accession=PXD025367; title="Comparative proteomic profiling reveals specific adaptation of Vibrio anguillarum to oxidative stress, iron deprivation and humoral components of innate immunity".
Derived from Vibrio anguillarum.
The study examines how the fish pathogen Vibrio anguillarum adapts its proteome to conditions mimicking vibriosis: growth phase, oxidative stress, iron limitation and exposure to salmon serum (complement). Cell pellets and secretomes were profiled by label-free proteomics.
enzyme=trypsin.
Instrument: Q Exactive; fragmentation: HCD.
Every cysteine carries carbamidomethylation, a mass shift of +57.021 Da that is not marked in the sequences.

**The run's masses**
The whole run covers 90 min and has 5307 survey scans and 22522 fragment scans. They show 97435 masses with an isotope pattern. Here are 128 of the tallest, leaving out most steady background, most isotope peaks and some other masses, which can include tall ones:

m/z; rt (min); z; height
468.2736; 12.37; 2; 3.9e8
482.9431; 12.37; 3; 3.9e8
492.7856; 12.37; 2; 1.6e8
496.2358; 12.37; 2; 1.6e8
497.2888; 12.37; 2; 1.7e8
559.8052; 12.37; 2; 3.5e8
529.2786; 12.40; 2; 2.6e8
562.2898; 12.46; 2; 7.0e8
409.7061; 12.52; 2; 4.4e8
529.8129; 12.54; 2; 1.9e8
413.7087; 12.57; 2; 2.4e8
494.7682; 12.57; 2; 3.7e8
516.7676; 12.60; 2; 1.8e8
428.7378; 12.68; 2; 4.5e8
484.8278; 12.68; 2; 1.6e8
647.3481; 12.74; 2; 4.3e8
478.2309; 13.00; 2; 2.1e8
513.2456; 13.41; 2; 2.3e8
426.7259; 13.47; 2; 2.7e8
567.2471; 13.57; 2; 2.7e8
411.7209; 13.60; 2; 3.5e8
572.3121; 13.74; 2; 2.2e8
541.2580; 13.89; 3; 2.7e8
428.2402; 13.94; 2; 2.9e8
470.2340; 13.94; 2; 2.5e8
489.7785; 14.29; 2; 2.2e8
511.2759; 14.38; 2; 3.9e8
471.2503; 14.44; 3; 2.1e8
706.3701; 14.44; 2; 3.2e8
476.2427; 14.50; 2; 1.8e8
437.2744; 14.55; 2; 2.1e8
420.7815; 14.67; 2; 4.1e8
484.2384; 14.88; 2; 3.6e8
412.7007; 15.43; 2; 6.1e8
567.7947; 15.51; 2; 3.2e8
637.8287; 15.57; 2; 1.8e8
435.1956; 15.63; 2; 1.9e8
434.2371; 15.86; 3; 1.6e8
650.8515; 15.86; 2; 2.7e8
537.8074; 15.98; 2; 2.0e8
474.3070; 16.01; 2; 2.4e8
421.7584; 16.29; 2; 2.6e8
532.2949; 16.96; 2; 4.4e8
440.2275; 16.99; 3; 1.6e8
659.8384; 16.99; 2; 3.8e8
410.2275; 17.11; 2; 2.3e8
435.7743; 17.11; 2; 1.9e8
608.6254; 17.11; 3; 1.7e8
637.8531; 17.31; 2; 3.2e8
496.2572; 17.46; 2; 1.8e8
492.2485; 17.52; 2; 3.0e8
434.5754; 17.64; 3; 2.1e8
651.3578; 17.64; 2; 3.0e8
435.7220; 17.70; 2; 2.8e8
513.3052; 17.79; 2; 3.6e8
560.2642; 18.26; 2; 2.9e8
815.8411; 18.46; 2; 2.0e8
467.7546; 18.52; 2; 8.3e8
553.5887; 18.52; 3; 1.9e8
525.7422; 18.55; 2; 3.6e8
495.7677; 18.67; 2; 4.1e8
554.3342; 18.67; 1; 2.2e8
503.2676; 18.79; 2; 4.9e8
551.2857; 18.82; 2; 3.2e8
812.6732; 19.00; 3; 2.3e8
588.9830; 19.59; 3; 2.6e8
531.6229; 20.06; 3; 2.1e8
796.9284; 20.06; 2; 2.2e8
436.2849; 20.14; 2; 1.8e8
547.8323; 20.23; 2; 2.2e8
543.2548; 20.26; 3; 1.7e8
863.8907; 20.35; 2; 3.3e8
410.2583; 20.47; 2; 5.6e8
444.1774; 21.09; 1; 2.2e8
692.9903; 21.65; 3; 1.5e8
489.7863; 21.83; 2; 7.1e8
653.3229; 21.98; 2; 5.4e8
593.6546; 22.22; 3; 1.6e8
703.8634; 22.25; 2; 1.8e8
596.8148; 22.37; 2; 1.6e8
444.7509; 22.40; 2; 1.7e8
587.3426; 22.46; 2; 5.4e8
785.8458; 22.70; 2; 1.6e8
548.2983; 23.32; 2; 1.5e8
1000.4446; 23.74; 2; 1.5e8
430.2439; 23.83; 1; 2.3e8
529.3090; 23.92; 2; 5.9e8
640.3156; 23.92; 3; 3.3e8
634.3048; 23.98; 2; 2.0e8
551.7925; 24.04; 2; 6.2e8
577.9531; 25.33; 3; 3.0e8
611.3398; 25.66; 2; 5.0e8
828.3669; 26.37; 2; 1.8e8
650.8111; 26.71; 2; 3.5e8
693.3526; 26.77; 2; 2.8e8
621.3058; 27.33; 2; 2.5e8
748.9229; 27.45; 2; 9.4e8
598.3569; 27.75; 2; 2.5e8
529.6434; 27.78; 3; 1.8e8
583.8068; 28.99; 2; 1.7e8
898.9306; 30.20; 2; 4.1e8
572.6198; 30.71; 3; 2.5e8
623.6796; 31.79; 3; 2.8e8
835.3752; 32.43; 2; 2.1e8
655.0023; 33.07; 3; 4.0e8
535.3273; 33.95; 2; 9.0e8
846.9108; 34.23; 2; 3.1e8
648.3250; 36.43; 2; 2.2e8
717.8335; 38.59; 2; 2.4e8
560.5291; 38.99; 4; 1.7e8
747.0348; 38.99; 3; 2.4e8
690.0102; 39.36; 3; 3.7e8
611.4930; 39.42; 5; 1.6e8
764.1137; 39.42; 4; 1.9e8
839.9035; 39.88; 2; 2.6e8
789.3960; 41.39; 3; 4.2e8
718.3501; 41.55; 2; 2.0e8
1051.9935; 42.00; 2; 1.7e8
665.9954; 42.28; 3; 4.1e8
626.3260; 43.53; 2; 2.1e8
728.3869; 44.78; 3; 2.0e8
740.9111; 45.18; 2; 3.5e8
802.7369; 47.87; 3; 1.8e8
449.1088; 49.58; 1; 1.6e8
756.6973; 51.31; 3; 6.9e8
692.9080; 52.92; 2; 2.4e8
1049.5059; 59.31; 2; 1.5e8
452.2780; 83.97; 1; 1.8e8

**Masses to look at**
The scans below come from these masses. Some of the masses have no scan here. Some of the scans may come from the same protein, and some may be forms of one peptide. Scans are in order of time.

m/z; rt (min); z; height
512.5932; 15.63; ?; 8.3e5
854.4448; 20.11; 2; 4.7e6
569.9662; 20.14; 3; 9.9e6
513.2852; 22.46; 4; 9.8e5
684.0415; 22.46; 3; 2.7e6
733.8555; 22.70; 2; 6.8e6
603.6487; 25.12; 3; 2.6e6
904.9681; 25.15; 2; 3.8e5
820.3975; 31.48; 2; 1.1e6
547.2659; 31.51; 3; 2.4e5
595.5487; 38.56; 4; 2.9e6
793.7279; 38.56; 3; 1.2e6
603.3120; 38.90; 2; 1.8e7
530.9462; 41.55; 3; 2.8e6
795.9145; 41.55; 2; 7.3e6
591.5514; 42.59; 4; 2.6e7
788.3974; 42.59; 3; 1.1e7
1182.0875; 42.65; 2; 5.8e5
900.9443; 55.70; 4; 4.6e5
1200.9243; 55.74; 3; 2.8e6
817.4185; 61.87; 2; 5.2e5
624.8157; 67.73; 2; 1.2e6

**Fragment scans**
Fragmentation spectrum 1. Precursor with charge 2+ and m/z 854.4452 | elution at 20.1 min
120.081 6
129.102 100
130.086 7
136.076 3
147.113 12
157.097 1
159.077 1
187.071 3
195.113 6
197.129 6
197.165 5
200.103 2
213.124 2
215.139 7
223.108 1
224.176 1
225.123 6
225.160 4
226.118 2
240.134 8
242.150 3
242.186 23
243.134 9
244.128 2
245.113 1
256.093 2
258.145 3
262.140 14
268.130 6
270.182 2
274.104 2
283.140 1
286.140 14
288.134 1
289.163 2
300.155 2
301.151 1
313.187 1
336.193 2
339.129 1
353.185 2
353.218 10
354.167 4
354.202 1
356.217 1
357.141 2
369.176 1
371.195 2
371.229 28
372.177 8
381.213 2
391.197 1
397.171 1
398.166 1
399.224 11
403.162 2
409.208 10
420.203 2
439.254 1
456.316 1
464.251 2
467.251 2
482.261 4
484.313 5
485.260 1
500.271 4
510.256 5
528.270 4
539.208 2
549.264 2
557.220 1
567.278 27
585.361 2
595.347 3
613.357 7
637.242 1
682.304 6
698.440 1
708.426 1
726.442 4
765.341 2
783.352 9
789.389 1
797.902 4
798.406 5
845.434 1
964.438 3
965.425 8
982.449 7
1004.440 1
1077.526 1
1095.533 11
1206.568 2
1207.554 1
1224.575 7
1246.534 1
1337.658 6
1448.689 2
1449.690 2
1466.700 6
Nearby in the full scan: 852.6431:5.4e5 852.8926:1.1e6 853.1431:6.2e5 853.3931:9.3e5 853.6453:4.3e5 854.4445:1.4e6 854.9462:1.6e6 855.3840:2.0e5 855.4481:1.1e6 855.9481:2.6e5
Possible identities:
1) LKELEIQATDGTFDK	0.99
Protein: Small ribosomal subunit protein uS2 (rpsB, A0A191W5Q1)
Interpreted peaks: imm. F 120.081; y1-H2O 129.102; y1-NH3 130.086; y1 147.113; internal GT 159.077; internal QA 200.103; internal EL-CO 215.139; b2-H2O 224.176; internal EL-H2O 225.123; b2-NH3 225.160; internal KE-H2O 240.134; internal IQ 242.150; b2 242.186; internal EL 243.134; y2-H2O 244.128; y2-NH3 245.113; internal TDG-H2O 256.093; internal KE 258.145; y2 262.140; internal TDG 274.104; internal QAT-H2O 283.140; internal QAT 301.151; internal IQA 313.187; internal EIQ-H2O 353.185; b3-H2O 353.218; internal ELE-H2O 354.167; b3-NH3 354.202; internal LEI 356.217; internal EIQ 371.195; b3 371.229; internal ELE 372.177; y3-H2O 391.197; y3 409.208; a4 456.316; b4 484.313; internal ELEI 485.260; internal KELE 500.271; y4 510.256; y5-H2O 549.264; y5 567.278; a5 585.361; b5-H2O 595.347; b5 613.357; y6 682.304; b6-H2O 708.426; b6 726.442; y7-H2O 765.341; y7 783.352; y14-NH3 2+ 789.389; y14 2+ 797.902; y14 2+ isotope 798.406; precursor-H2O 2+ 845.434; y9-H2O 964.438; y9-NH3 965.425; y9 982.449; y10-H2O 1077.526; y10 1095.533; y11-H2O 1206.568; y11-NH3 1207.554; y11 1224.575; y12 1337.658; y13-H2O 1448.689; y13-H2O isotope 1449.690; y13 1466.700

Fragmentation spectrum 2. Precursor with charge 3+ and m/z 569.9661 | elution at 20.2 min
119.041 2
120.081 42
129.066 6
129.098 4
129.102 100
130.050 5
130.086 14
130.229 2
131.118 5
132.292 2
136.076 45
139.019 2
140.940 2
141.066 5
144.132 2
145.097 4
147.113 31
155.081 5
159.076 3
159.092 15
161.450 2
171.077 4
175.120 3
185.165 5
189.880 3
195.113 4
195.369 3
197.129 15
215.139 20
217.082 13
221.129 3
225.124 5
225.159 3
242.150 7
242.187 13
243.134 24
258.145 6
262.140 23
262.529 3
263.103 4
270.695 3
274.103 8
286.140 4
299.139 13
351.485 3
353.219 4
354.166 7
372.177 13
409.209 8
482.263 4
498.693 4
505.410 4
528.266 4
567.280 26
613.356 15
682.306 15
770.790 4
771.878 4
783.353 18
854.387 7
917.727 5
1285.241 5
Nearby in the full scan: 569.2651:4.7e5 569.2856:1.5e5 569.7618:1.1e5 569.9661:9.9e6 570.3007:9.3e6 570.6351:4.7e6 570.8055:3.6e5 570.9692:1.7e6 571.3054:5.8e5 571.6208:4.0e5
Same neutral mass as scan 1, in a different charge state and at about the same time. The peaks in common include that scan's b2, b5, y1, y2, y3, y5, y6 and y7.
Possible identities:
1) LKELEIQATDGTFDK	0.99
Protein: Small ribosomal subunit protein uS2 (rpsB, A0A191W5Q1)
Interpreted peaks: imm. F 120.081; y1-H2O 129.102; y1-NH3 130.086; y1 147.113; b2-NH3 225.159; b2 242.187; y2 262.140; internal TDG 274.103; b3-H2O 353.219; internal ELE-H2O 354.166; internal ELE 372.177; y3 409.209; y5 567.280; b5 613.356; y6 682.306; y7 783.353; y8 854.387

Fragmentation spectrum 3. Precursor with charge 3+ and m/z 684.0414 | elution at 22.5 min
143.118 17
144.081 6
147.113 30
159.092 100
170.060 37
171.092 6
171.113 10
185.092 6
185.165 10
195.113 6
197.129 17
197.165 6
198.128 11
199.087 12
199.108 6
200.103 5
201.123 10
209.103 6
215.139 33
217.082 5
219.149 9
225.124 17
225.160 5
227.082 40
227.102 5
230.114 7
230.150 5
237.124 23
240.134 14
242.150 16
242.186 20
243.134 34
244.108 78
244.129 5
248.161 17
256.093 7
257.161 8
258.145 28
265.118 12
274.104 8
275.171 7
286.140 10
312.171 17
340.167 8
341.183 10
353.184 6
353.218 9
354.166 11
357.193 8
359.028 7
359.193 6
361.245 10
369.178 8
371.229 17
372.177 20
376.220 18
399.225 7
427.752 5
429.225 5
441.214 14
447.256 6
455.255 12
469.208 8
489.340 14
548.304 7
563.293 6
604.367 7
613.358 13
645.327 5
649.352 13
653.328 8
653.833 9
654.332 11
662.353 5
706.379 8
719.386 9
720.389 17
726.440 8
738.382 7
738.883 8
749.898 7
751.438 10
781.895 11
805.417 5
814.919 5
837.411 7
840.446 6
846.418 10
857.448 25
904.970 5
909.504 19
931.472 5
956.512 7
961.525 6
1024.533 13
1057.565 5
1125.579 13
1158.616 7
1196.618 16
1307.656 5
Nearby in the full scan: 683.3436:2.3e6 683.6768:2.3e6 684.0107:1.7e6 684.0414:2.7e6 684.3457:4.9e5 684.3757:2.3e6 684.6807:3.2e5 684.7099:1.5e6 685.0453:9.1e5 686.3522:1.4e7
Relative to scan 2, the neutral mass is about 342.23 Da heavier. Shared peaks include scan 2's b2, b5 and y1. Moved by the same mass: that scan's y2 to 604.367 (y5 here), y3 to 751.438 (y6 here), y5 to 909.504 (y8 here), y6 to 1024.533 (y9 here), y7 to 1125.579 (y10 here).
Possible identities:
1) LKELEIQATDGTFDKLTK	0.99
Protein: Small ribosomal subunit protein uS2 (rpsB, A0A191W5Q1)
Interpreted peaks: y1 147.113; b2-NH3 225.160; y2-H2O 230.150; b2 242.186; y2 248.161; internal TDG-H2O 256.093; internal TDG 274.104; b3-H2O 353.218; internal ELE-H2O 354.166; y3 361.245; b3 371.229; internal ELE 372.177; y6 2+ 376.220; b7 2+ 427.752; y8 2+ 455.255; y4 489.340; y10 2+ 563.293; y5 604.367; b5 613.358; y12-H2O 2+ 653.833; y12-NH3 2+ 654.332; y13 2+ 719.386; b6 726.440; y6 751.438; y15 2+ 840.446; y16 2+ 904.970; y8 909.504; y9 1024.533; y10 1125.579; y11 1196.618; y12-NH3 1307.656
Probably mixed in: WGIESGLM(ox)TTVHATTATQK/3 at m/z 683.34, with b2 244.108; y2 275.171; b3 357.193; y4 447.256; y5 548.304; y6 649.352; y7 720.389; y8 857.448; y9 956.512; y10 1057.565; y11 1158.616

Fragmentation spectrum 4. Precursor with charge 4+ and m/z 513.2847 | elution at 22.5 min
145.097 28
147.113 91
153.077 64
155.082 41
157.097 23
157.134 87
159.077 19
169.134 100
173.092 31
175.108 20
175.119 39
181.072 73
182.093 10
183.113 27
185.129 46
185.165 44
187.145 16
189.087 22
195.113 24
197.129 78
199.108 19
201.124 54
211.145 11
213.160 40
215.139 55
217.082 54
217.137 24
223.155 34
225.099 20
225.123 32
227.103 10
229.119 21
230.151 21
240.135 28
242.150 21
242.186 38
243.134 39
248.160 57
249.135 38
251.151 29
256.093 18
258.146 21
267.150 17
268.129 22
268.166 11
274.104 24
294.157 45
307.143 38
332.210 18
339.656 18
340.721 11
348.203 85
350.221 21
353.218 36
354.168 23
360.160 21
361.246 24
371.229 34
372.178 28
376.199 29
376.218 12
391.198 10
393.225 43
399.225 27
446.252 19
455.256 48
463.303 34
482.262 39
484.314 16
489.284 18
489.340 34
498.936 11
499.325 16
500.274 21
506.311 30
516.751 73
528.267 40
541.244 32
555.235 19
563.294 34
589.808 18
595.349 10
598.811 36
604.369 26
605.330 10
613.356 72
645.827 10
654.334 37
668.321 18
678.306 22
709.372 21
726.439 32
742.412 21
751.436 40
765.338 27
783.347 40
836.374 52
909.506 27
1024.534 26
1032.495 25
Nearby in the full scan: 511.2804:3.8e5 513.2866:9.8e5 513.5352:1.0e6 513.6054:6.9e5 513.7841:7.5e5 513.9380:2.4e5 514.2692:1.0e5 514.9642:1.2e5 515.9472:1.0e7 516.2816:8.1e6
Same neutral mass as scan 3, in a different charge state and at about the same time. Shared peaks include that scan's y4, y5, y6, y6 2+, y8, y8 2+, y9 and y10 2+.
Possible identities:
1) LKELEIQATDGTFDKLTK	0.99
Protein: Small ribosomal subunit protein uS2 (rpsB, A0A191W5Q1)
Interpreted peaks: y1 147.113; y2-H2O 230.151; b2 242.186; y2 248.160; y6 3+ 251.151; internal TDG-H2O 256.093; internal TDG 274.104; b3-H2O 353.218; internal ELE-H2O 354.168; y3 361.246; b3 371.229; internal ELE 372.178; y6 2+ 376.218; internal FDK 391.198; y8-H2O 2+ 446.252; y8 2+ 455.256; b4 484.314; y4 489.340; internal KELE 500.274; y10 2+ 563.294; y11-H2O 2+ 589.808; b5-H2O 595.349; y11 2+ 598.811; y5 604.369; b5 613.356; y12-NH3 2+ 654.334; b6 726.439; y6 751.436; y8 909.506; y9 1024.534

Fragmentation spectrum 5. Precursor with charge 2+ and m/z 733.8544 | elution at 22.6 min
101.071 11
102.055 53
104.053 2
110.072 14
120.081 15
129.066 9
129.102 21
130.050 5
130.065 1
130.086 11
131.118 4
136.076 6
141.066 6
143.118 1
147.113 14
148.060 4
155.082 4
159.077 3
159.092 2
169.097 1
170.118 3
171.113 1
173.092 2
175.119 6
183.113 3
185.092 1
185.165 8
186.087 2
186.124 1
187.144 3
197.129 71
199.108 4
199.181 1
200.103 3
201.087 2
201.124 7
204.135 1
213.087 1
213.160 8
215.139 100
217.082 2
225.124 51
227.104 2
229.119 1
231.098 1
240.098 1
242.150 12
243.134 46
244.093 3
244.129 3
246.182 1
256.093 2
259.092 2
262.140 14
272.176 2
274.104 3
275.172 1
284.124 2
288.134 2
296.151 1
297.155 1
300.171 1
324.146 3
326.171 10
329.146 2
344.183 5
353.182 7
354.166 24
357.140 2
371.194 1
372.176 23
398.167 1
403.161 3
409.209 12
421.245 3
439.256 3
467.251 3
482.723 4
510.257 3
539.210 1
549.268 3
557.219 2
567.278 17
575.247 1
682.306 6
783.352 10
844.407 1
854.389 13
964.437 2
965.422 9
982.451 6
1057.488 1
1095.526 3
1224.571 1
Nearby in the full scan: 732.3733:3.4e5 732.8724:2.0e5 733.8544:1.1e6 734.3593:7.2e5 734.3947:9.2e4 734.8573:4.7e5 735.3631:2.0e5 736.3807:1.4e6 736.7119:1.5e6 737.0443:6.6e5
Against scan 1, the neutral mass is about 241.18 Da lighter. The peaks in common include that scan's y3, y4, y5, y6, y7, y9, y10 and y11. Shifted by that mass: scan 1's b4 to 243.134 (b2 here), b5 to 372.176 (b3 here).
Possible identities:
1) ELEIQATDGTFDK	0.99
Protein: Small ribosomal subunit protein uS2 (rpsB, A0A191W5Q1)
Interpreted peaks: imm. Q 101.071; a1 102.055; imm. F 120.081; y1-H2O 129.102; y1-NH3 130.086; internal GT-H2O 141.066; y1 147.113; internal AT-H2O 155.082; internal GT 159.077; internal AT 173.092; internal QA 200.103; a2 215.139; internal TD 217.082; b2-H2O 225.124; internal IQ 242.150; b2 243.134; y2-H2O 244.129; internal TDG-H2O 256.093; y2 262.140; internal TDG 274.104; a3 344.183; internal EIQ-H2O 353.182; b3-H2O 354.166; internal EIQ 371.194; b3 372.176; y3 409.209; b4-H2O 467.251; y9-H2O 2+ 482.723; y4 510.257; y5-H2O 549.268; y5 567.278; y6 682.306; y7 783.352; y8 854.389; y9-H2O 964.437; y9-NH3 965.422; y9 982.451; y10 1095.526; y11 1224.571

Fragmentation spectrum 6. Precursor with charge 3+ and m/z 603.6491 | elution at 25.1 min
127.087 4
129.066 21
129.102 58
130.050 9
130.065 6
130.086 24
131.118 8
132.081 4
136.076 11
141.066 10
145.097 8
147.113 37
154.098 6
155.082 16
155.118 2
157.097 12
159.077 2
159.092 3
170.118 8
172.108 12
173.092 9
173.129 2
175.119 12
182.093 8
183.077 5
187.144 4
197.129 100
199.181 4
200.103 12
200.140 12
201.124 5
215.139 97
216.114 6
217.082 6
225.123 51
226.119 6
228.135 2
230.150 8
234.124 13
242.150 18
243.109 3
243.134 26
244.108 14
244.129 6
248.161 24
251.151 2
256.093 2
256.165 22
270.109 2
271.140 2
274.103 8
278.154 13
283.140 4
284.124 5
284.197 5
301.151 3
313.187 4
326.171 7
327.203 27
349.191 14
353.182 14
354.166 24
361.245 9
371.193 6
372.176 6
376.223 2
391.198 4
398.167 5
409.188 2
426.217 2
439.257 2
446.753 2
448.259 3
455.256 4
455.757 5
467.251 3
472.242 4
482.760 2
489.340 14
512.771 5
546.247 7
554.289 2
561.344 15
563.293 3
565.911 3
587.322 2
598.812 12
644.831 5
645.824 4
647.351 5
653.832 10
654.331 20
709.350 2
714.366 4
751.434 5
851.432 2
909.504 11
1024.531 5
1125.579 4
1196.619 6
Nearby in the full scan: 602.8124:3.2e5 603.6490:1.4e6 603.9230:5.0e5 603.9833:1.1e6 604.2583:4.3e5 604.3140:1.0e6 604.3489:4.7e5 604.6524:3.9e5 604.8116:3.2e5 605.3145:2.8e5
Compared with scan 3, the neutral mass is about 241.18 Da lighter. Shared peaks include that scan's y6, y6 2+, y8, y8 2+, y9, y10, y10 2+ and y11. Shifted by that mass, divided by the ion's charge: that scan's b5 to 372.176 (b3 here), y13 2+ to 598.812 (y11 2+ here).
Possible identities:
1) ELEIQATDGTFDKLTK	0.99
Protein: Small ribosomal subunit protein uS2 (rpsB, A0A191W5Q1)
Interpreted peaks: y1-H2O 129.102; y1-NH3 130.086; y1 147.113; a2 215.139; b2-H2O 225.123; y2-H2O 230.150; b2 243.134; y2 248.161; internal TDG-H2O 256.093; internal TDG 274.103; internal QAT-H2O 283.140; internal QAT 301.151; internal IQA 313.187; internal EIQ-H2O 353.182; b3-H2O 354.166; y3 361.245; internal EIQ 371.193; b3 372.176; y6 2+ 376.223; internal FDK 391.198; y8 2+ 455.256; y8 2+ isotope 455.757; b4-H2O 467.251; y4 489.340; y9 2+ 512.771; y10-H2O 2+ 554.289; y10 2+ 563.293; y11 2+ 598.812; y12-H2O 2+ 653.832; y12-NH3 2+ 654.331; y6 751.434; y8 909.504; y9 1024.531; y10 1125.579; y11 1196.619

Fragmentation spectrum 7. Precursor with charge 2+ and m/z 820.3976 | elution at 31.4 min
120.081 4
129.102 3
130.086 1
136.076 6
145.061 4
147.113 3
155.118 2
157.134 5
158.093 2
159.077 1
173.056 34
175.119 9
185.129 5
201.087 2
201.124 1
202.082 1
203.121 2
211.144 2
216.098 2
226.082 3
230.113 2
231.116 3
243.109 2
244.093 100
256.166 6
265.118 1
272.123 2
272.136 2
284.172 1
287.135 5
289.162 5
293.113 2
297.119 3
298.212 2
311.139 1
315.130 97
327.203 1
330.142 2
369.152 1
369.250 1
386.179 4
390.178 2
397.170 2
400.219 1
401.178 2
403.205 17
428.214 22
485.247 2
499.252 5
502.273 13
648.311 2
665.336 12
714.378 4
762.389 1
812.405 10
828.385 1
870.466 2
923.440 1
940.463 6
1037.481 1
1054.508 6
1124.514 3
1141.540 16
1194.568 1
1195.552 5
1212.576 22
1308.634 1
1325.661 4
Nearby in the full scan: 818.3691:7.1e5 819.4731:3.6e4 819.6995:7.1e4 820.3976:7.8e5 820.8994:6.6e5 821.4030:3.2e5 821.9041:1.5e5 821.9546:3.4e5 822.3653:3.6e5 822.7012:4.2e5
Possible identities:
1) (carb)-EAAIASNQFYVNNR	0.90
Protein: Small ribosomal subunit protein uS2 (rpsB, A0A191W5Q1)
Interpreted peaks: imm. F 120.081; imm. Y 136.076; a1 145.061; internal AI-CO 157.134; y1-NH3 158.093; internal AS 159.077; b1 173.056; y1 175.119; internal AI 185.129; internal SN 202.082; a2 216.098; b2-H2O 226.082; internal NQ 243.109; b2 244.093; internal AAI 256.166; y2-NH3 272.136; a3 287.135; y2 289.162; b3-H2O 297.119; internal FY 311.139; b3 315.130; internal AAIA 327.203; internal SNQ 330.142; y3-NH3 386.179; internal NQF 390.178; a4 400.219; internal ASNQ 401.178; y3 403.205; b4 428.214; y4-NH3 485.247; b5 499.252; y4 502.273; y5-NH3 648.311; y5 665.336; y6 812.405; b8 828.385; y7-NH3 923.440; y7 940.463; y8-NH3 1037.481; y8 1054.508; y9-NH3 1124.514; y9 1141.540; y10-H2O 1194.568; y10-NH3 1195.552; y10 1212.576; y11-NH3 1308.634; y11 1325.661

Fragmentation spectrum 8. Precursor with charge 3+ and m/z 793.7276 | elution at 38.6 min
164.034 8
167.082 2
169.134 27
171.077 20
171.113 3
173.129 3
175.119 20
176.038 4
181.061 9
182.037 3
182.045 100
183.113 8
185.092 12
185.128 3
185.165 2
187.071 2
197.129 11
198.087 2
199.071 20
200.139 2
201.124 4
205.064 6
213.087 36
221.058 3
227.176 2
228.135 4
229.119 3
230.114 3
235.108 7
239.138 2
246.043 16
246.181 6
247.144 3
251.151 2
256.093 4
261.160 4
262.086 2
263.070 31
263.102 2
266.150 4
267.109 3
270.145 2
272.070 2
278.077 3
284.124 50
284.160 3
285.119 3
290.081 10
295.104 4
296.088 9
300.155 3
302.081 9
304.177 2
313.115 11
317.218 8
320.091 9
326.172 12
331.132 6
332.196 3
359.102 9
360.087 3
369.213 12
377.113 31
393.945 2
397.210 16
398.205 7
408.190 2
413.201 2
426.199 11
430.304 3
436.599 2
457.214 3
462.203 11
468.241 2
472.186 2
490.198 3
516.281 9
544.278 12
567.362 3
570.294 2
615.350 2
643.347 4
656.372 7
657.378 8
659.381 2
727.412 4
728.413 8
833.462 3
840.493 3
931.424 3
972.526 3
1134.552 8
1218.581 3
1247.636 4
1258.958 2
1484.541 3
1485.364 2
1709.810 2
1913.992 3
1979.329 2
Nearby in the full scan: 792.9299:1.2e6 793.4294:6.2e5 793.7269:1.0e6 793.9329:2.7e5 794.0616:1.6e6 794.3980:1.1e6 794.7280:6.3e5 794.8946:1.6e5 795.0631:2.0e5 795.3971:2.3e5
Possible identities:
1) DM(ox)GGLPDALFVIDADHEHIAVK	0.99
Protein: Small ribosomal subunit protein uS2 (rpsB, A0A191W5Q1)
Interpreted peaks: b2-CH4SO 199.071; y2 246.181; b3-CH4SO 256.093; b2 263.070; b3-H2O 302.081; b4-CH4SO 313.115; y3 317.218; b3 320.091; b4-H2O 359.102; b4 377.113; b5-CH4SO 426.199; y4 430.304; a5 462.203; b5-H2O 472.186; b5 490.198; y5 567.362; y7 833.462; y10 1134.552; y11 1247.636

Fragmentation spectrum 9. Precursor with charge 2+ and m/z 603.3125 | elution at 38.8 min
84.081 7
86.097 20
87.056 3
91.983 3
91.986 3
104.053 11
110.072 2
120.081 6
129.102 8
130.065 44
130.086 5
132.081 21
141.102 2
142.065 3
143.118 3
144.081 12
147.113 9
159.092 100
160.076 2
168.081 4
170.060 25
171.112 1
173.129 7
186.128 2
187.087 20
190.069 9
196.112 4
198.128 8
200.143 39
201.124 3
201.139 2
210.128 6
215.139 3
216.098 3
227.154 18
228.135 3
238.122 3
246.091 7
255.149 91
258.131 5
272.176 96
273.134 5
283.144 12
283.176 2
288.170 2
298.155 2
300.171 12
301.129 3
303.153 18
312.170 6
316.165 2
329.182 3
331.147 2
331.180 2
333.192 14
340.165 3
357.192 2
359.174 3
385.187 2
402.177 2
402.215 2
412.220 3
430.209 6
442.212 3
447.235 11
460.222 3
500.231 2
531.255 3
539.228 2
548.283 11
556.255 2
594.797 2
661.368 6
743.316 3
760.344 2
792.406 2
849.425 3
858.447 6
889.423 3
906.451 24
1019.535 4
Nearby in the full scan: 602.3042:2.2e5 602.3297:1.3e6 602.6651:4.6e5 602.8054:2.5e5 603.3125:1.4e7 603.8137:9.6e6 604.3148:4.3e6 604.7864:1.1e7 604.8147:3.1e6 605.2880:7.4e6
Possible identities:
1) WLGGMLTNWK	0.99
Protein: Small ribosomal subunit protein uS2 (rpsB, A0A191W5Q1)
Interpreted peaks: imm. K-NH3 84.081; imm. L/I 86.097; imm. N 87.056; imm. M 104.053; y1-H2O 129.102; y1-NH3 130.086; internal LG-CO 143.118; y1 147.113; imm. W 159.092; internal LG 171.112; internal LT 215.139; internal TN 216.098; internal LGG 228.135; internal GGM 246.091; a2 272.176; internal NW-CO 273.134; b2 300.171; internal NW 301.129; y2-NH3 316.165; internal LTN 329.182; y2 333.192; b3 357.192; internal LGGM 359.174; internal TNW 402.177; y3-NH3 430.209; y3 447.235; internal MLTN 460.222; y4-NH3 531.255; y4 548.283; precursor-NH3 2+ 594.797; y5 661.368; y6 792.406; y7 849.425; y8-NH3 889.423; y8 906.451; y9 1019.535

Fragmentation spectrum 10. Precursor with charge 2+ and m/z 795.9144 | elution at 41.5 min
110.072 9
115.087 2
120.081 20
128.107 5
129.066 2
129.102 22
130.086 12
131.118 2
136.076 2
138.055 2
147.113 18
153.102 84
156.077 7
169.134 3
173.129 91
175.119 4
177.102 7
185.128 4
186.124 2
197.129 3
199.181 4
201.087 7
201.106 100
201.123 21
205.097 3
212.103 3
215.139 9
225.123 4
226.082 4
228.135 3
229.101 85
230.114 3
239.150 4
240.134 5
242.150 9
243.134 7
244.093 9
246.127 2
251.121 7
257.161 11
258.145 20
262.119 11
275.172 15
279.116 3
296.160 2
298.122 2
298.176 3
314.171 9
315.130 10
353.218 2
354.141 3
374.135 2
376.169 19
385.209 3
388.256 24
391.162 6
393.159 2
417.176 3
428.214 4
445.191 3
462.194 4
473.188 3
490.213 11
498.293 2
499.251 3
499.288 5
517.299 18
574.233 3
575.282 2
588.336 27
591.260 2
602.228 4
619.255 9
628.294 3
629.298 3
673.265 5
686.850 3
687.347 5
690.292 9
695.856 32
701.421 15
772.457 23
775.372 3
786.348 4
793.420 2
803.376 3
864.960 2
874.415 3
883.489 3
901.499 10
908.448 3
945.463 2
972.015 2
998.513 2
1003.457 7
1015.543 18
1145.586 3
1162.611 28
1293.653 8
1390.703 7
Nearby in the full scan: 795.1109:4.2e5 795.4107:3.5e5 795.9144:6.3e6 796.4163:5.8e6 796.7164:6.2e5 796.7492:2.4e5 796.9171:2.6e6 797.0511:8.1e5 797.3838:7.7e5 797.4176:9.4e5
Possible identities:
1) TVPMFNEALAELQK	0.99
Protein: Small ribosomal subunit protein uS2 (rpsB, A0A191W5Q1)
Interpreted peaks: imm. F 120.081; y1-H2O 129.102; y1-NH3 130.086; y1 147.113; internal VP-CO 169.134; a2 173.129; internal AL 185.128; internal VP 197.129; internal EA 201.087; internal PM-CO 201.106; b2 201.123; internal EL-CO 215.139; internal EL-H2O 225.123; internal NE-H2O 226.082; internal PM 229.101; internal LQ 242.150; internal EL 243.134; internal NE 244.093; internal MF-CO 251.121; y2-H2O 257.161; y2-NH3 258.145; internal FN 262.119; y2 275.172; internal MF 279.116; internal EAL-H2O 296.160; b3 298.176; internal EAL 314.171; internal NEA 315.130; internal PMF 376.169; internal EALA 385.209; y3 388.256; internal FNE 391.162; internal MFN 393.159; internal NEAL 428.214; internal PMFN 490.213; y4-H2O 499.288; y4 517.299; y5 588.336; internal PMFNE 619.255; y12-H2O 2+ 686.850; y12-NH3 2+ 687.347; internal PMFNEA 690.292; y12 2+ 695.856; y6 701.421; y7 772.457; y8-H2O 883.489; y8 901.499; y9-NH3 998.513; y9 1015.543; y10-NH3 1145.586; y10 1162.611; y11 1293.653; y12 1390.703

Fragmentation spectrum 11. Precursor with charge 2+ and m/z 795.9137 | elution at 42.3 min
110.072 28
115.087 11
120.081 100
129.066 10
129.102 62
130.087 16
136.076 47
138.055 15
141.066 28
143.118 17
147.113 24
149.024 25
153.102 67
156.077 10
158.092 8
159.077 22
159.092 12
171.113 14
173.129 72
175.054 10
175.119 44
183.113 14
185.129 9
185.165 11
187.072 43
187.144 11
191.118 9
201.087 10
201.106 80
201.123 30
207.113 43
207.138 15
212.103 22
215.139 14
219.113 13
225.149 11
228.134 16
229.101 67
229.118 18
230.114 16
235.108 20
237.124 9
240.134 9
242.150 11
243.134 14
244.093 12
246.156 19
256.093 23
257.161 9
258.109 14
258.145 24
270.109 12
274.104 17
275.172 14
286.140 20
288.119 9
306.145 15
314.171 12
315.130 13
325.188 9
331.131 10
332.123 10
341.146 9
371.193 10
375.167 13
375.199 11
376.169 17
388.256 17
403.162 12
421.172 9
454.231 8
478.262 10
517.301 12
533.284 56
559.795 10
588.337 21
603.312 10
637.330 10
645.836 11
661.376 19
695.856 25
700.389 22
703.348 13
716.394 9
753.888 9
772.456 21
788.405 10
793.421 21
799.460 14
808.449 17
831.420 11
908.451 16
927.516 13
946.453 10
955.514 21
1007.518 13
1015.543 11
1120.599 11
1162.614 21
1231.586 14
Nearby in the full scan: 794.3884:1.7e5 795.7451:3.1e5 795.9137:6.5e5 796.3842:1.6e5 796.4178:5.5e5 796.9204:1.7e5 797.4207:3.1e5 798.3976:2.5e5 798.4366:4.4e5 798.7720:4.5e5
The same precursor as scan 10. Recurring here: that scan's y2, y3, y4, y5, y7, y9, y10 and y12 2+.
Possible identities:
1) TVPMFNEALAELQK	0.99
Protein: Small ribosomal subunit protein uS2 (rpsB, A0A191W5Q1)
Interpreted peaks: imm. F 120.081; y1-H2O 129.102; y1-NH3 130.087; y1 147.113; a2 173.129; b2-H2O 183.113; b2 201.123; y2-H2O 257.161; y2-NH3 258.145; y2 275.172; internal EAL 314.171; internal NEA 315.130; internal ELQ 371.193; internal PMF 376.169; y3 388.256; y4 517.301; y5 588.337; y12 2+ 695.856; y7 772.456; y9 1015.543; y10 1162.614

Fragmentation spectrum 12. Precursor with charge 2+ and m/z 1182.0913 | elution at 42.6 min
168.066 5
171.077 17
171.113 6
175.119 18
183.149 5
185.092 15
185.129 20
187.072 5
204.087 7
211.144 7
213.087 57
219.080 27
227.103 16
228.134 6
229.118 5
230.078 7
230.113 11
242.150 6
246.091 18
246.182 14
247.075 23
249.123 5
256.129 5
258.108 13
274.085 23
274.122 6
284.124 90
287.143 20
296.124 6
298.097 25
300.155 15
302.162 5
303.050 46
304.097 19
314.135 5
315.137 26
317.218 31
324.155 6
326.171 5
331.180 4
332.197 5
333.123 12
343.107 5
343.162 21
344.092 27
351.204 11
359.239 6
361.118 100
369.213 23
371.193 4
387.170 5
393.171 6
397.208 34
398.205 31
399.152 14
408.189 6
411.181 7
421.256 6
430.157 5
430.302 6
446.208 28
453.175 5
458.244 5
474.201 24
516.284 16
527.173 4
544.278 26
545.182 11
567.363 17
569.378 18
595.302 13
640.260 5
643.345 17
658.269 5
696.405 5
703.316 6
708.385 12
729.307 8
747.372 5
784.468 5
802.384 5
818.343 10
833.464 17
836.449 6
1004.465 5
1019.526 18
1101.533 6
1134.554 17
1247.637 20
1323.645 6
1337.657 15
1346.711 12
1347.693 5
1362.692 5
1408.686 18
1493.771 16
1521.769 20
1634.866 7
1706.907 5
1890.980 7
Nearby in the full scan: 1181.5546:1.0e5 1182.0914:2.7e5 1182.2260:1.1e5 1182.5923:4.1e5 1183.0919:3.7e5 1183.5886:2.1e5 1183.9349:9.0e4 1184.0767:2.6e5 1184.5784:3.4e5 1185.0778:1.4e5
Compared with scan 8, this peptide measures about 15.99 Da lighter. Shared peaks include scan 8's y2, y3, y4, y5, y7, y10 and y11. Shifted by that mass: that scan's b2 to 247.075, b3 to 304.097, b4 to 361.118, b5 to 474.201.
Possible identities:
1) DMGGLPDALFVIDADHEHIAVK	0.99
Protein: Small ribosomal subunit protein uS2 (rpsB, A0A191W5Q1)
Interpreted peaks: a2 219.080; internal GGL 228.134; internal MGG 246.091; y2 246.182; b2 247.075; internal PDA 284.124; internal DAL 300.155; b3 304.097; y3 317.218; internal LPD 326.171; internal ALF 332.197; a4 333.123; b4-H2O 343.107; b4 361.118; internal LPDA 397.208; internal HIAV 421.256; y4 430.302; a5 446.208; internal ADHE 453.175; b5 474.201; internal PDALF 544.278; y5 567.363; internal PDALFV 643.345; y6 696.405; y7 833.464; y9 1019.526; y10 1134.554; y11 1247.637; y12 1346.711; y13 1493.771
Probably mixed in: HCILAIQPDTEFTPPELDASSFHMGPELCTK/3 at m/z 1181.22, with b2 298.097; y3 408.189; b3 411.181; b5 595.302; b6 708.385; y6 747.372; b7 836.449

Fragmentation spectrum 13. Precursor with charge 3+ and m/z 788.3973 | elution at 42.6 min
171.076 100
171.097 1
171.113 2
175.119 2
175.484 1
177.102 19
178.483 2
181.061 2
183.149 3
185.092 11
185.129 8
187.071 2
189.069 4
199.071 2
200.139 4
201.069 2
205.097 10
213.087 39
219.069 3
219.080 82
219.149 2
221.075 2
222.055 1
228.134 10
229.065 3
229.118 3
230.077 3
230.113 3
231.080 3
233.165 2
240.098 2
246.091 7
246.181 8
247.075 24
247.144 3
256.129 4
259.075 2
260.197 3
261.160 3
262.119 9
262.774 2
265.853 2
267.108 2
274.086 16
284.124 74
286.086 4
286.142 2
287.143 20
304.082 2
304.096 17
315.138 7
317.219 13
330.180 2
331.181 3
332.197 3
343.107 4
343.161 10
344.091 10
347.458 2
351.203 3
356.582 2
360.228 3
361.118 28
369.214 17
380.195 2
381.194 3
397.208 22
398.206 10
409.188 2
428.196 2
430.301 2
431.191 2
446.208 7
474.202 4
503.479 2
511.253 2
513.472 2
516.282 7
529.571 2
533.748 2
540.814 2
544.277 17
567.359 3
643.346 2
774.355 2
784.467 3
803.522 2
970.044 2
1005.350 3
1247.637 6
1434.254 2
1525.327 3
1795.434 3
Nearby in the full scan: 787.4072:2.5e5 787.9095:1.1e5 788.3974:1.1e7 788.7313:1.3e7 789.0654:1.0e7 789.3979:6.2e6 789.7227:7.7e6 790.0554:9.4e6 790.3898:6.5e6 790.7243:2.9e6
The same neutral mass as scan 12, at another charge and at about the same time. Recurring here: scan 12's b3, b4, b5, y2, y3, y4, y5 and y11.
Possible identities:
1) DMGGLPDALFVIDADHEHIAVK	0.90
Protein: Small ribosomal subunit protein uS2 (rpsB, A0A191W5Q1)
Interpreted peaks: a2 219.080; internal GGL 228.134; b2-H2O 229.065; internal MGG 246.091; y2 246.181; b2 247.075; internal PDA 284.124; b3-H2O 286.086; b3 304.096; y3 317.219; internal ALF 332.197; b4-H2O 343.107; internal LFV 360.228; b4 361.118; internal EHI 380.195; internal LPDA 397.208; y4 430.301; a5 446.208; b5 474.202; internal PDALF 544.277; y5 567.359; internal PDALFV 643.346; y11 1247.637

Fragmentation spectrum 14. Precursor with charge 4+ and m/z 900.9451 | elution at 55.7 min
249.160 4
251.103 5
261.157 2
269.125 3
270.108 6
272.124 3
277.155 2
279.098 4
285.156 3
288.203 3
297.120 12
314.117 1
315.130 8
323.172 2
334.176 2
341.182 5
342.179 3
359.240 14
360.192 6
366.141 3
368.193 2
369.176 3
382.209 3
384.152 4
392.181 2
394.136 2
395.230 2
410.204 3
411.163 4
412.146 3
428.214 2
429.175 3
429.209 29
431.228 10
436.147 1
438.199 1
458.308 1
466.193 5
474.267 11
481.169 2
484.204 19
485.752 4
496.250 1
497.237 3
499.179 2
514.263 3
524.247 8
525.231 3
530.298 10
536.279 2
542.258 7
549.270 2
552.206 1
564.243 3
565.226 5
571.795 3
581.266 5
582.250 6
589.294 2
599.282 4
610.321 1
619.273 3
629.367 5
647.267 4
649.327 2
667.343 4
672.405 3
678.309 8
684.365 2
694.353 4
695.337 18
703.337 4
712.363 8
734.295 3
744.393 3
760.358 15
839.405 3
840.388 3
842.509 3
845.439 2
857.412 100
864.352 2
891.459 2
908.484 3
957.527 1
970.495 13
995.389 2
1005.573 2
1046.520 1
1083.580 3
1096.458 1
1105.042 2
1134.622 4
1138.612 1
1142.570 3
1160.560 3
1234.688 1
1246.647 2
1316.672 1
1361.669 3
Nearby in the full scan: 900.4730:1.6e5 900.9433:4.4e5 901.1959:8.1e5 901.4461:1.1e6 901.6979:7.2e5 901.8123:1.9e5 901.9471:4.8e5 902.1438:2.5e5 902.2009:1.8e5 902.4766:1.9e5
Possible identities:
1) EANNLGIPVYAVVDTNSNPDGVDYIIPGNDDAIR	0.99
Protein: Small ribosomal subunit protein uS2 (rpsB, A0A191W5Q1)
Interpreted peaks: internal YI-CO 249.160; internal DY-CO 251.103; internal PGN 269.125; internal PDG 270.108; internal DGV 272.124; internal YI 277.155; internal DY 279.098; internal NLG 285.156; y2 288.203; b3-H2O 297.120; b3 315.130; internal VYA 334.176; internal NNL 342.179; y3 359.240; internal PVY 360.192; internal PDGV 369.176; internal IPGN 382.209; internal NPDG 384.152; internal DYI 392.181; b4-H2O 411.163; b4-NH3 412.146; b4 429.175; y8 2+ 429.209; internal PVYA 431.228; y4 474.267; internal PDGVD 484.204; y9 2+ 485.752; internal PGNDD 499.179; a5 514.263; b5-H2O 524.247; b5-NH3 525.231; internal PVYAV 530.298; b5 542.258; b6-H2O 581.266; b6-NH3 582.250; y5 589.294; b6 599.282; internal PVYAVV 629.367; internal PDGVDY 647.267; a7 684.365; b7-H2O 694.353; b7-NH3 695.337; y6 703.337; b7 712.363; y7 760.358; y8-H2O 839.405; y8-NH3 840.388; y8 857.412; b9-NH3 891.459; b9 908.484; y9 970.495; y10 1083.580; y11 1246.647; y12 1361.669
Probably mixed in: DTDRDNFMSADQAVEYGLVDAVLR/3 at m/z 900.76, with y4 458.308; y6 672.405; y8 842.509; b7 864.352; b8 995.389; y9 1005.573; y10 1134.622

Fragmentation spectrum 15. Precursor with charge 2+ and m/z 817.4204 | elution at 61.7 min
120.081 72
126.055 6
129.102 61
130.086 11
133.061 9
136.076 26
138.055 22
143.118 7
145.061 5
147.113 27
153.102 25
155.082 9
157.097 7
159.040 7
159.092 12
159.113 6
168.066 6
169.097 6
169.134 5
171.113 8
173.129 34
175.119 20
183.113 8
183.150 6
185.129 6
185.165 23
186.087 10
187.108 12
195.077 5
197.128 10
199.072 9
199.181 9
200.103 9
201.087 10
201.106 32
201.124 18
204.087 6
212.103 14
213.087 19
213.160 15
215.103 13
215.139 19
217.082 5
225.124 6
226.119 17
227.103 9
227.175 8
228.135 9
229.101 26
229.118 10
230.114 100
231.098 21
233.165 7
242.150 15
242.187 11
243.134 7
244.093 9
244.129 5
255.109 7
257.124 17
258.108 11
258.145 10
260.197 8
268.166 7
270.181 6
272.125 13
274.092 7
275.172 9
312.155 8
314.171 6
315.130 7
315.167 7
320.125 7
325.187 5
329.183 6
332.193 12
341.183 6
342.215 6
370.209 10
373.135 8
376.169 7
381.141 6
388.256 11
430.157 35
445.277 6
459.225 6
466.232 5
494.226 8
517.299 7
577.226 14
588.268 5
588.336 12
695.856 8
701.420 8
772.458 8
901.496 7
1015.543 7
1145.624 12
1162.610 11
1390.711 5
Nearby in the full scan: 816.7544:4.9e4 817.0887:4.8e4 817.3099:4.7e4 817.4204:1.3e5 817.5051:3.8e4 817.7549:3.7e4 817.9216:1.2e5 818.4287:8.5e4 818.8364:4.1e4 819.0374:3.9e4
Compared with scan 10, the neutral mass is about 43.01 Da heavier. Recurring here: that scan's y5, y6, y7, y8, y9, y10, y12 and y12 2+. Moved by the same mass: that scan's b2 to 244.129, b3 to 341.183.
Possible identities:
1) (carb)-TVPMFNEALAELQK	0.90
Protein: Small ribosomal subunit protein uS2 (rpsB, A0A191W5Q1)
Interpreted peaks: imm. F 120.081; y1-H2O 129.102; y1-NH3 130.086; b1 145.061; y1 147.113; b2-H2O 226.119; b2 244.129; y2-NH3 258.145; y2 275.172; b3 341.183; y3 388.256; y4 517.299; y5 588.336; y12 2+ 695.856; y6 701.420; y7 772.458; y8 901.496; y9 1015.543; y10 1162.610; y12 1390.711

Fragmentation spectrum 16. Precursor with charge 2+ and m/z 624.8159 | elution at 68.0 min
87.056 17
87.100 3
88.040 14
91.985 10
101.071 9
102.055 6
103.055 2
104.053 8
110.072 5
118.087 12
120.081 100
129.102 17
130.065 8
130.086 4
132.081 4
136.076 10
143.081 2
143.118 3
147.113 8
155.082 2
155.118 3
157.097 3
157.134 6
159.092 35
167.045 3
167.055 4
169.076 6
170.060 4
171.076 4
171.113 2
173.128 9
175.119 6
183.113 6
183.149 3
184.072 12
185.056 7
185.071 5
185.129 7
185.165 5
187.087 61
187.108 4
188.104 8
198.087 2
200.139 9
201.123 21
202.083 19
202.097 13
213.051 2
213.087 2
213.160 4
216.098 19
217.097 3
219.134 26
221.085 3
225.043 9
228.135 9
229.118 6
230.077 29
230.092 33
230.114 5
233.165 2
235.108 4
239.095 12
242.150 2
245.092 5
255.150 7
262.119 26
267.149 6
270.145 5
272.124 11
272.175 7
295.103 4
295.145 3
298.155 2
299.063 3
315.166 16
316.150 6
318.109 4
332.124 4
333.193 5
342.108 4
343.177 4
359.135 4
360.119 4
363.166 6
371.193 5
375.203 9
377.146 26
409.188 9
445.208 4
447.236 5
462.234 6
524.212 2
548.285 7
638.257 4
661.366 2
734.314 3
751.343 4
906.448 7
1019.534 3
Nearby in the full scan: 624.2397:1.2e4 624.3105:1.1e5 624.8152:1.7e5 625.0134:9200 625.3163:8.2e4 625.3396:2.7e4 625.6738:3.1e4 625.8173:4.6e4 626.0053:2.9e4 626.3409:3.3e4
Compared with scan 9, the neutral mass is about 43.01 Da heavier. Recurring here: that scan's y1, y2, y3, y4, y5, y8 and y9. Shifted by that mass: scan 9's b2 to 343.177.
Possible identities:
1) (carb)-WLGGMLTNWK	0.75
Protein: Small ribosomal subunit protein uS2 (rpsB, A0A191W5Q1), if the peptide is right
Interpreted peaks: imm. N 87.056; imm. M 104.053; y1-H2O 129.102; y1-NH3 130.086; y1 147.113; imm. W 159.092; a1 202.097; b1 230.092; y2 333.193; b2 343.177; y3 447.236; y4 548.285; y5 661.366; y8 906.448; y9 1019.534

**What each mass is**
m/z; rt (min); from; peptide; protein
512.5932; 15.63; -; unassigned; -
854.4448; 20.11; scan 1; LKELEIQATDGTFDK; rpsB
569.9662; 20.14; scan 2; LKELEIQATDGTFDK; rpsB
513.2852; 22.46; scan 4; LKELEIQATDGTFDKLTK; rpsB
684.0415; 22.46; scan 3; LKELEIQATDGTFDKLTK; rpsB
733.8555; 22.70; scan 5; ELEIQATDGTFDK; rpsB
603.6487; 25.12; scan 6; ELEIQATDGTFDKLTK; rpsB
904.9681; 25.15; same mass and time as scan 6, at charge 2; ELEIQATDGTFDKLTK; rpsB
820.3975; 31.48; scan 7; (carb)-EAAIASNQFYVNNR; rpsB
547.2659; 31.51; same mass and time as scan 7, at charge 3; (carb)-EAAIASNQFYVNNR; rpsB
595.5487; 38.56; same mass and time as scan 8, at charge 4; DM(ox)GGLPDALFVIDADHEHIAVK; rpsB
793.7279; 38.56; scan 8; DM(ox)GGLPDALFVIDADHEHIAVK; rpsB
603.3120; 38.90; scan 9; WLGGMLTNWK; rpsB
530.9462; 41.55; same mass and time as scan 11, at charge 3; TVPMFNEALAELQK; rpsB
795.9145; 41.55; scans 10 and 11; TVPMFNEALAELQK; rpsB
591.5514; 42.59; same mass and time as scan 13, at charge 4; DMGGLPDALFVIDADHEHIAVK; rpsB
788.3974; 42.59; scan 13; DMGGLPDALFVIDADHEHIAVK; rpsB
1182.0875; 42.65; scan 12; DMGGLPDALFVIDADHEHIAVK; rpsB
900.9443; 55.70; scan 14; EANNLGIPVYAVVDTNSNPDGVDYIIPGNDDAIR; rpsB
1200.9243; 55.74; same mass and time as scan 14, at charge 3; EANNLGIPVYAVVDTNSNPDGVDYIIPGNDDAIR; rpsB
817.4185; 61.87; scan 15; (carb)-TVPMFNEALAELQK; rpsB
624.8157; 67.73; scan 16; (carb)-WLGGMLTNWK (uncertain); rpsB, if the peptide is right

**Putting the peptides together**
- Scans 1, 2, 3, 4, 5, 6, 7, 8, 9, 10, 11, 12, 13, 14 and 15: 9 peptides of Small ribosomal subunit protein uS2 (rpsB, A0A191W5Q1). These scans cover residues 46-59, 82-105, 114-131 and 153-208 of its 243 residues. Scan 16 may belong here too.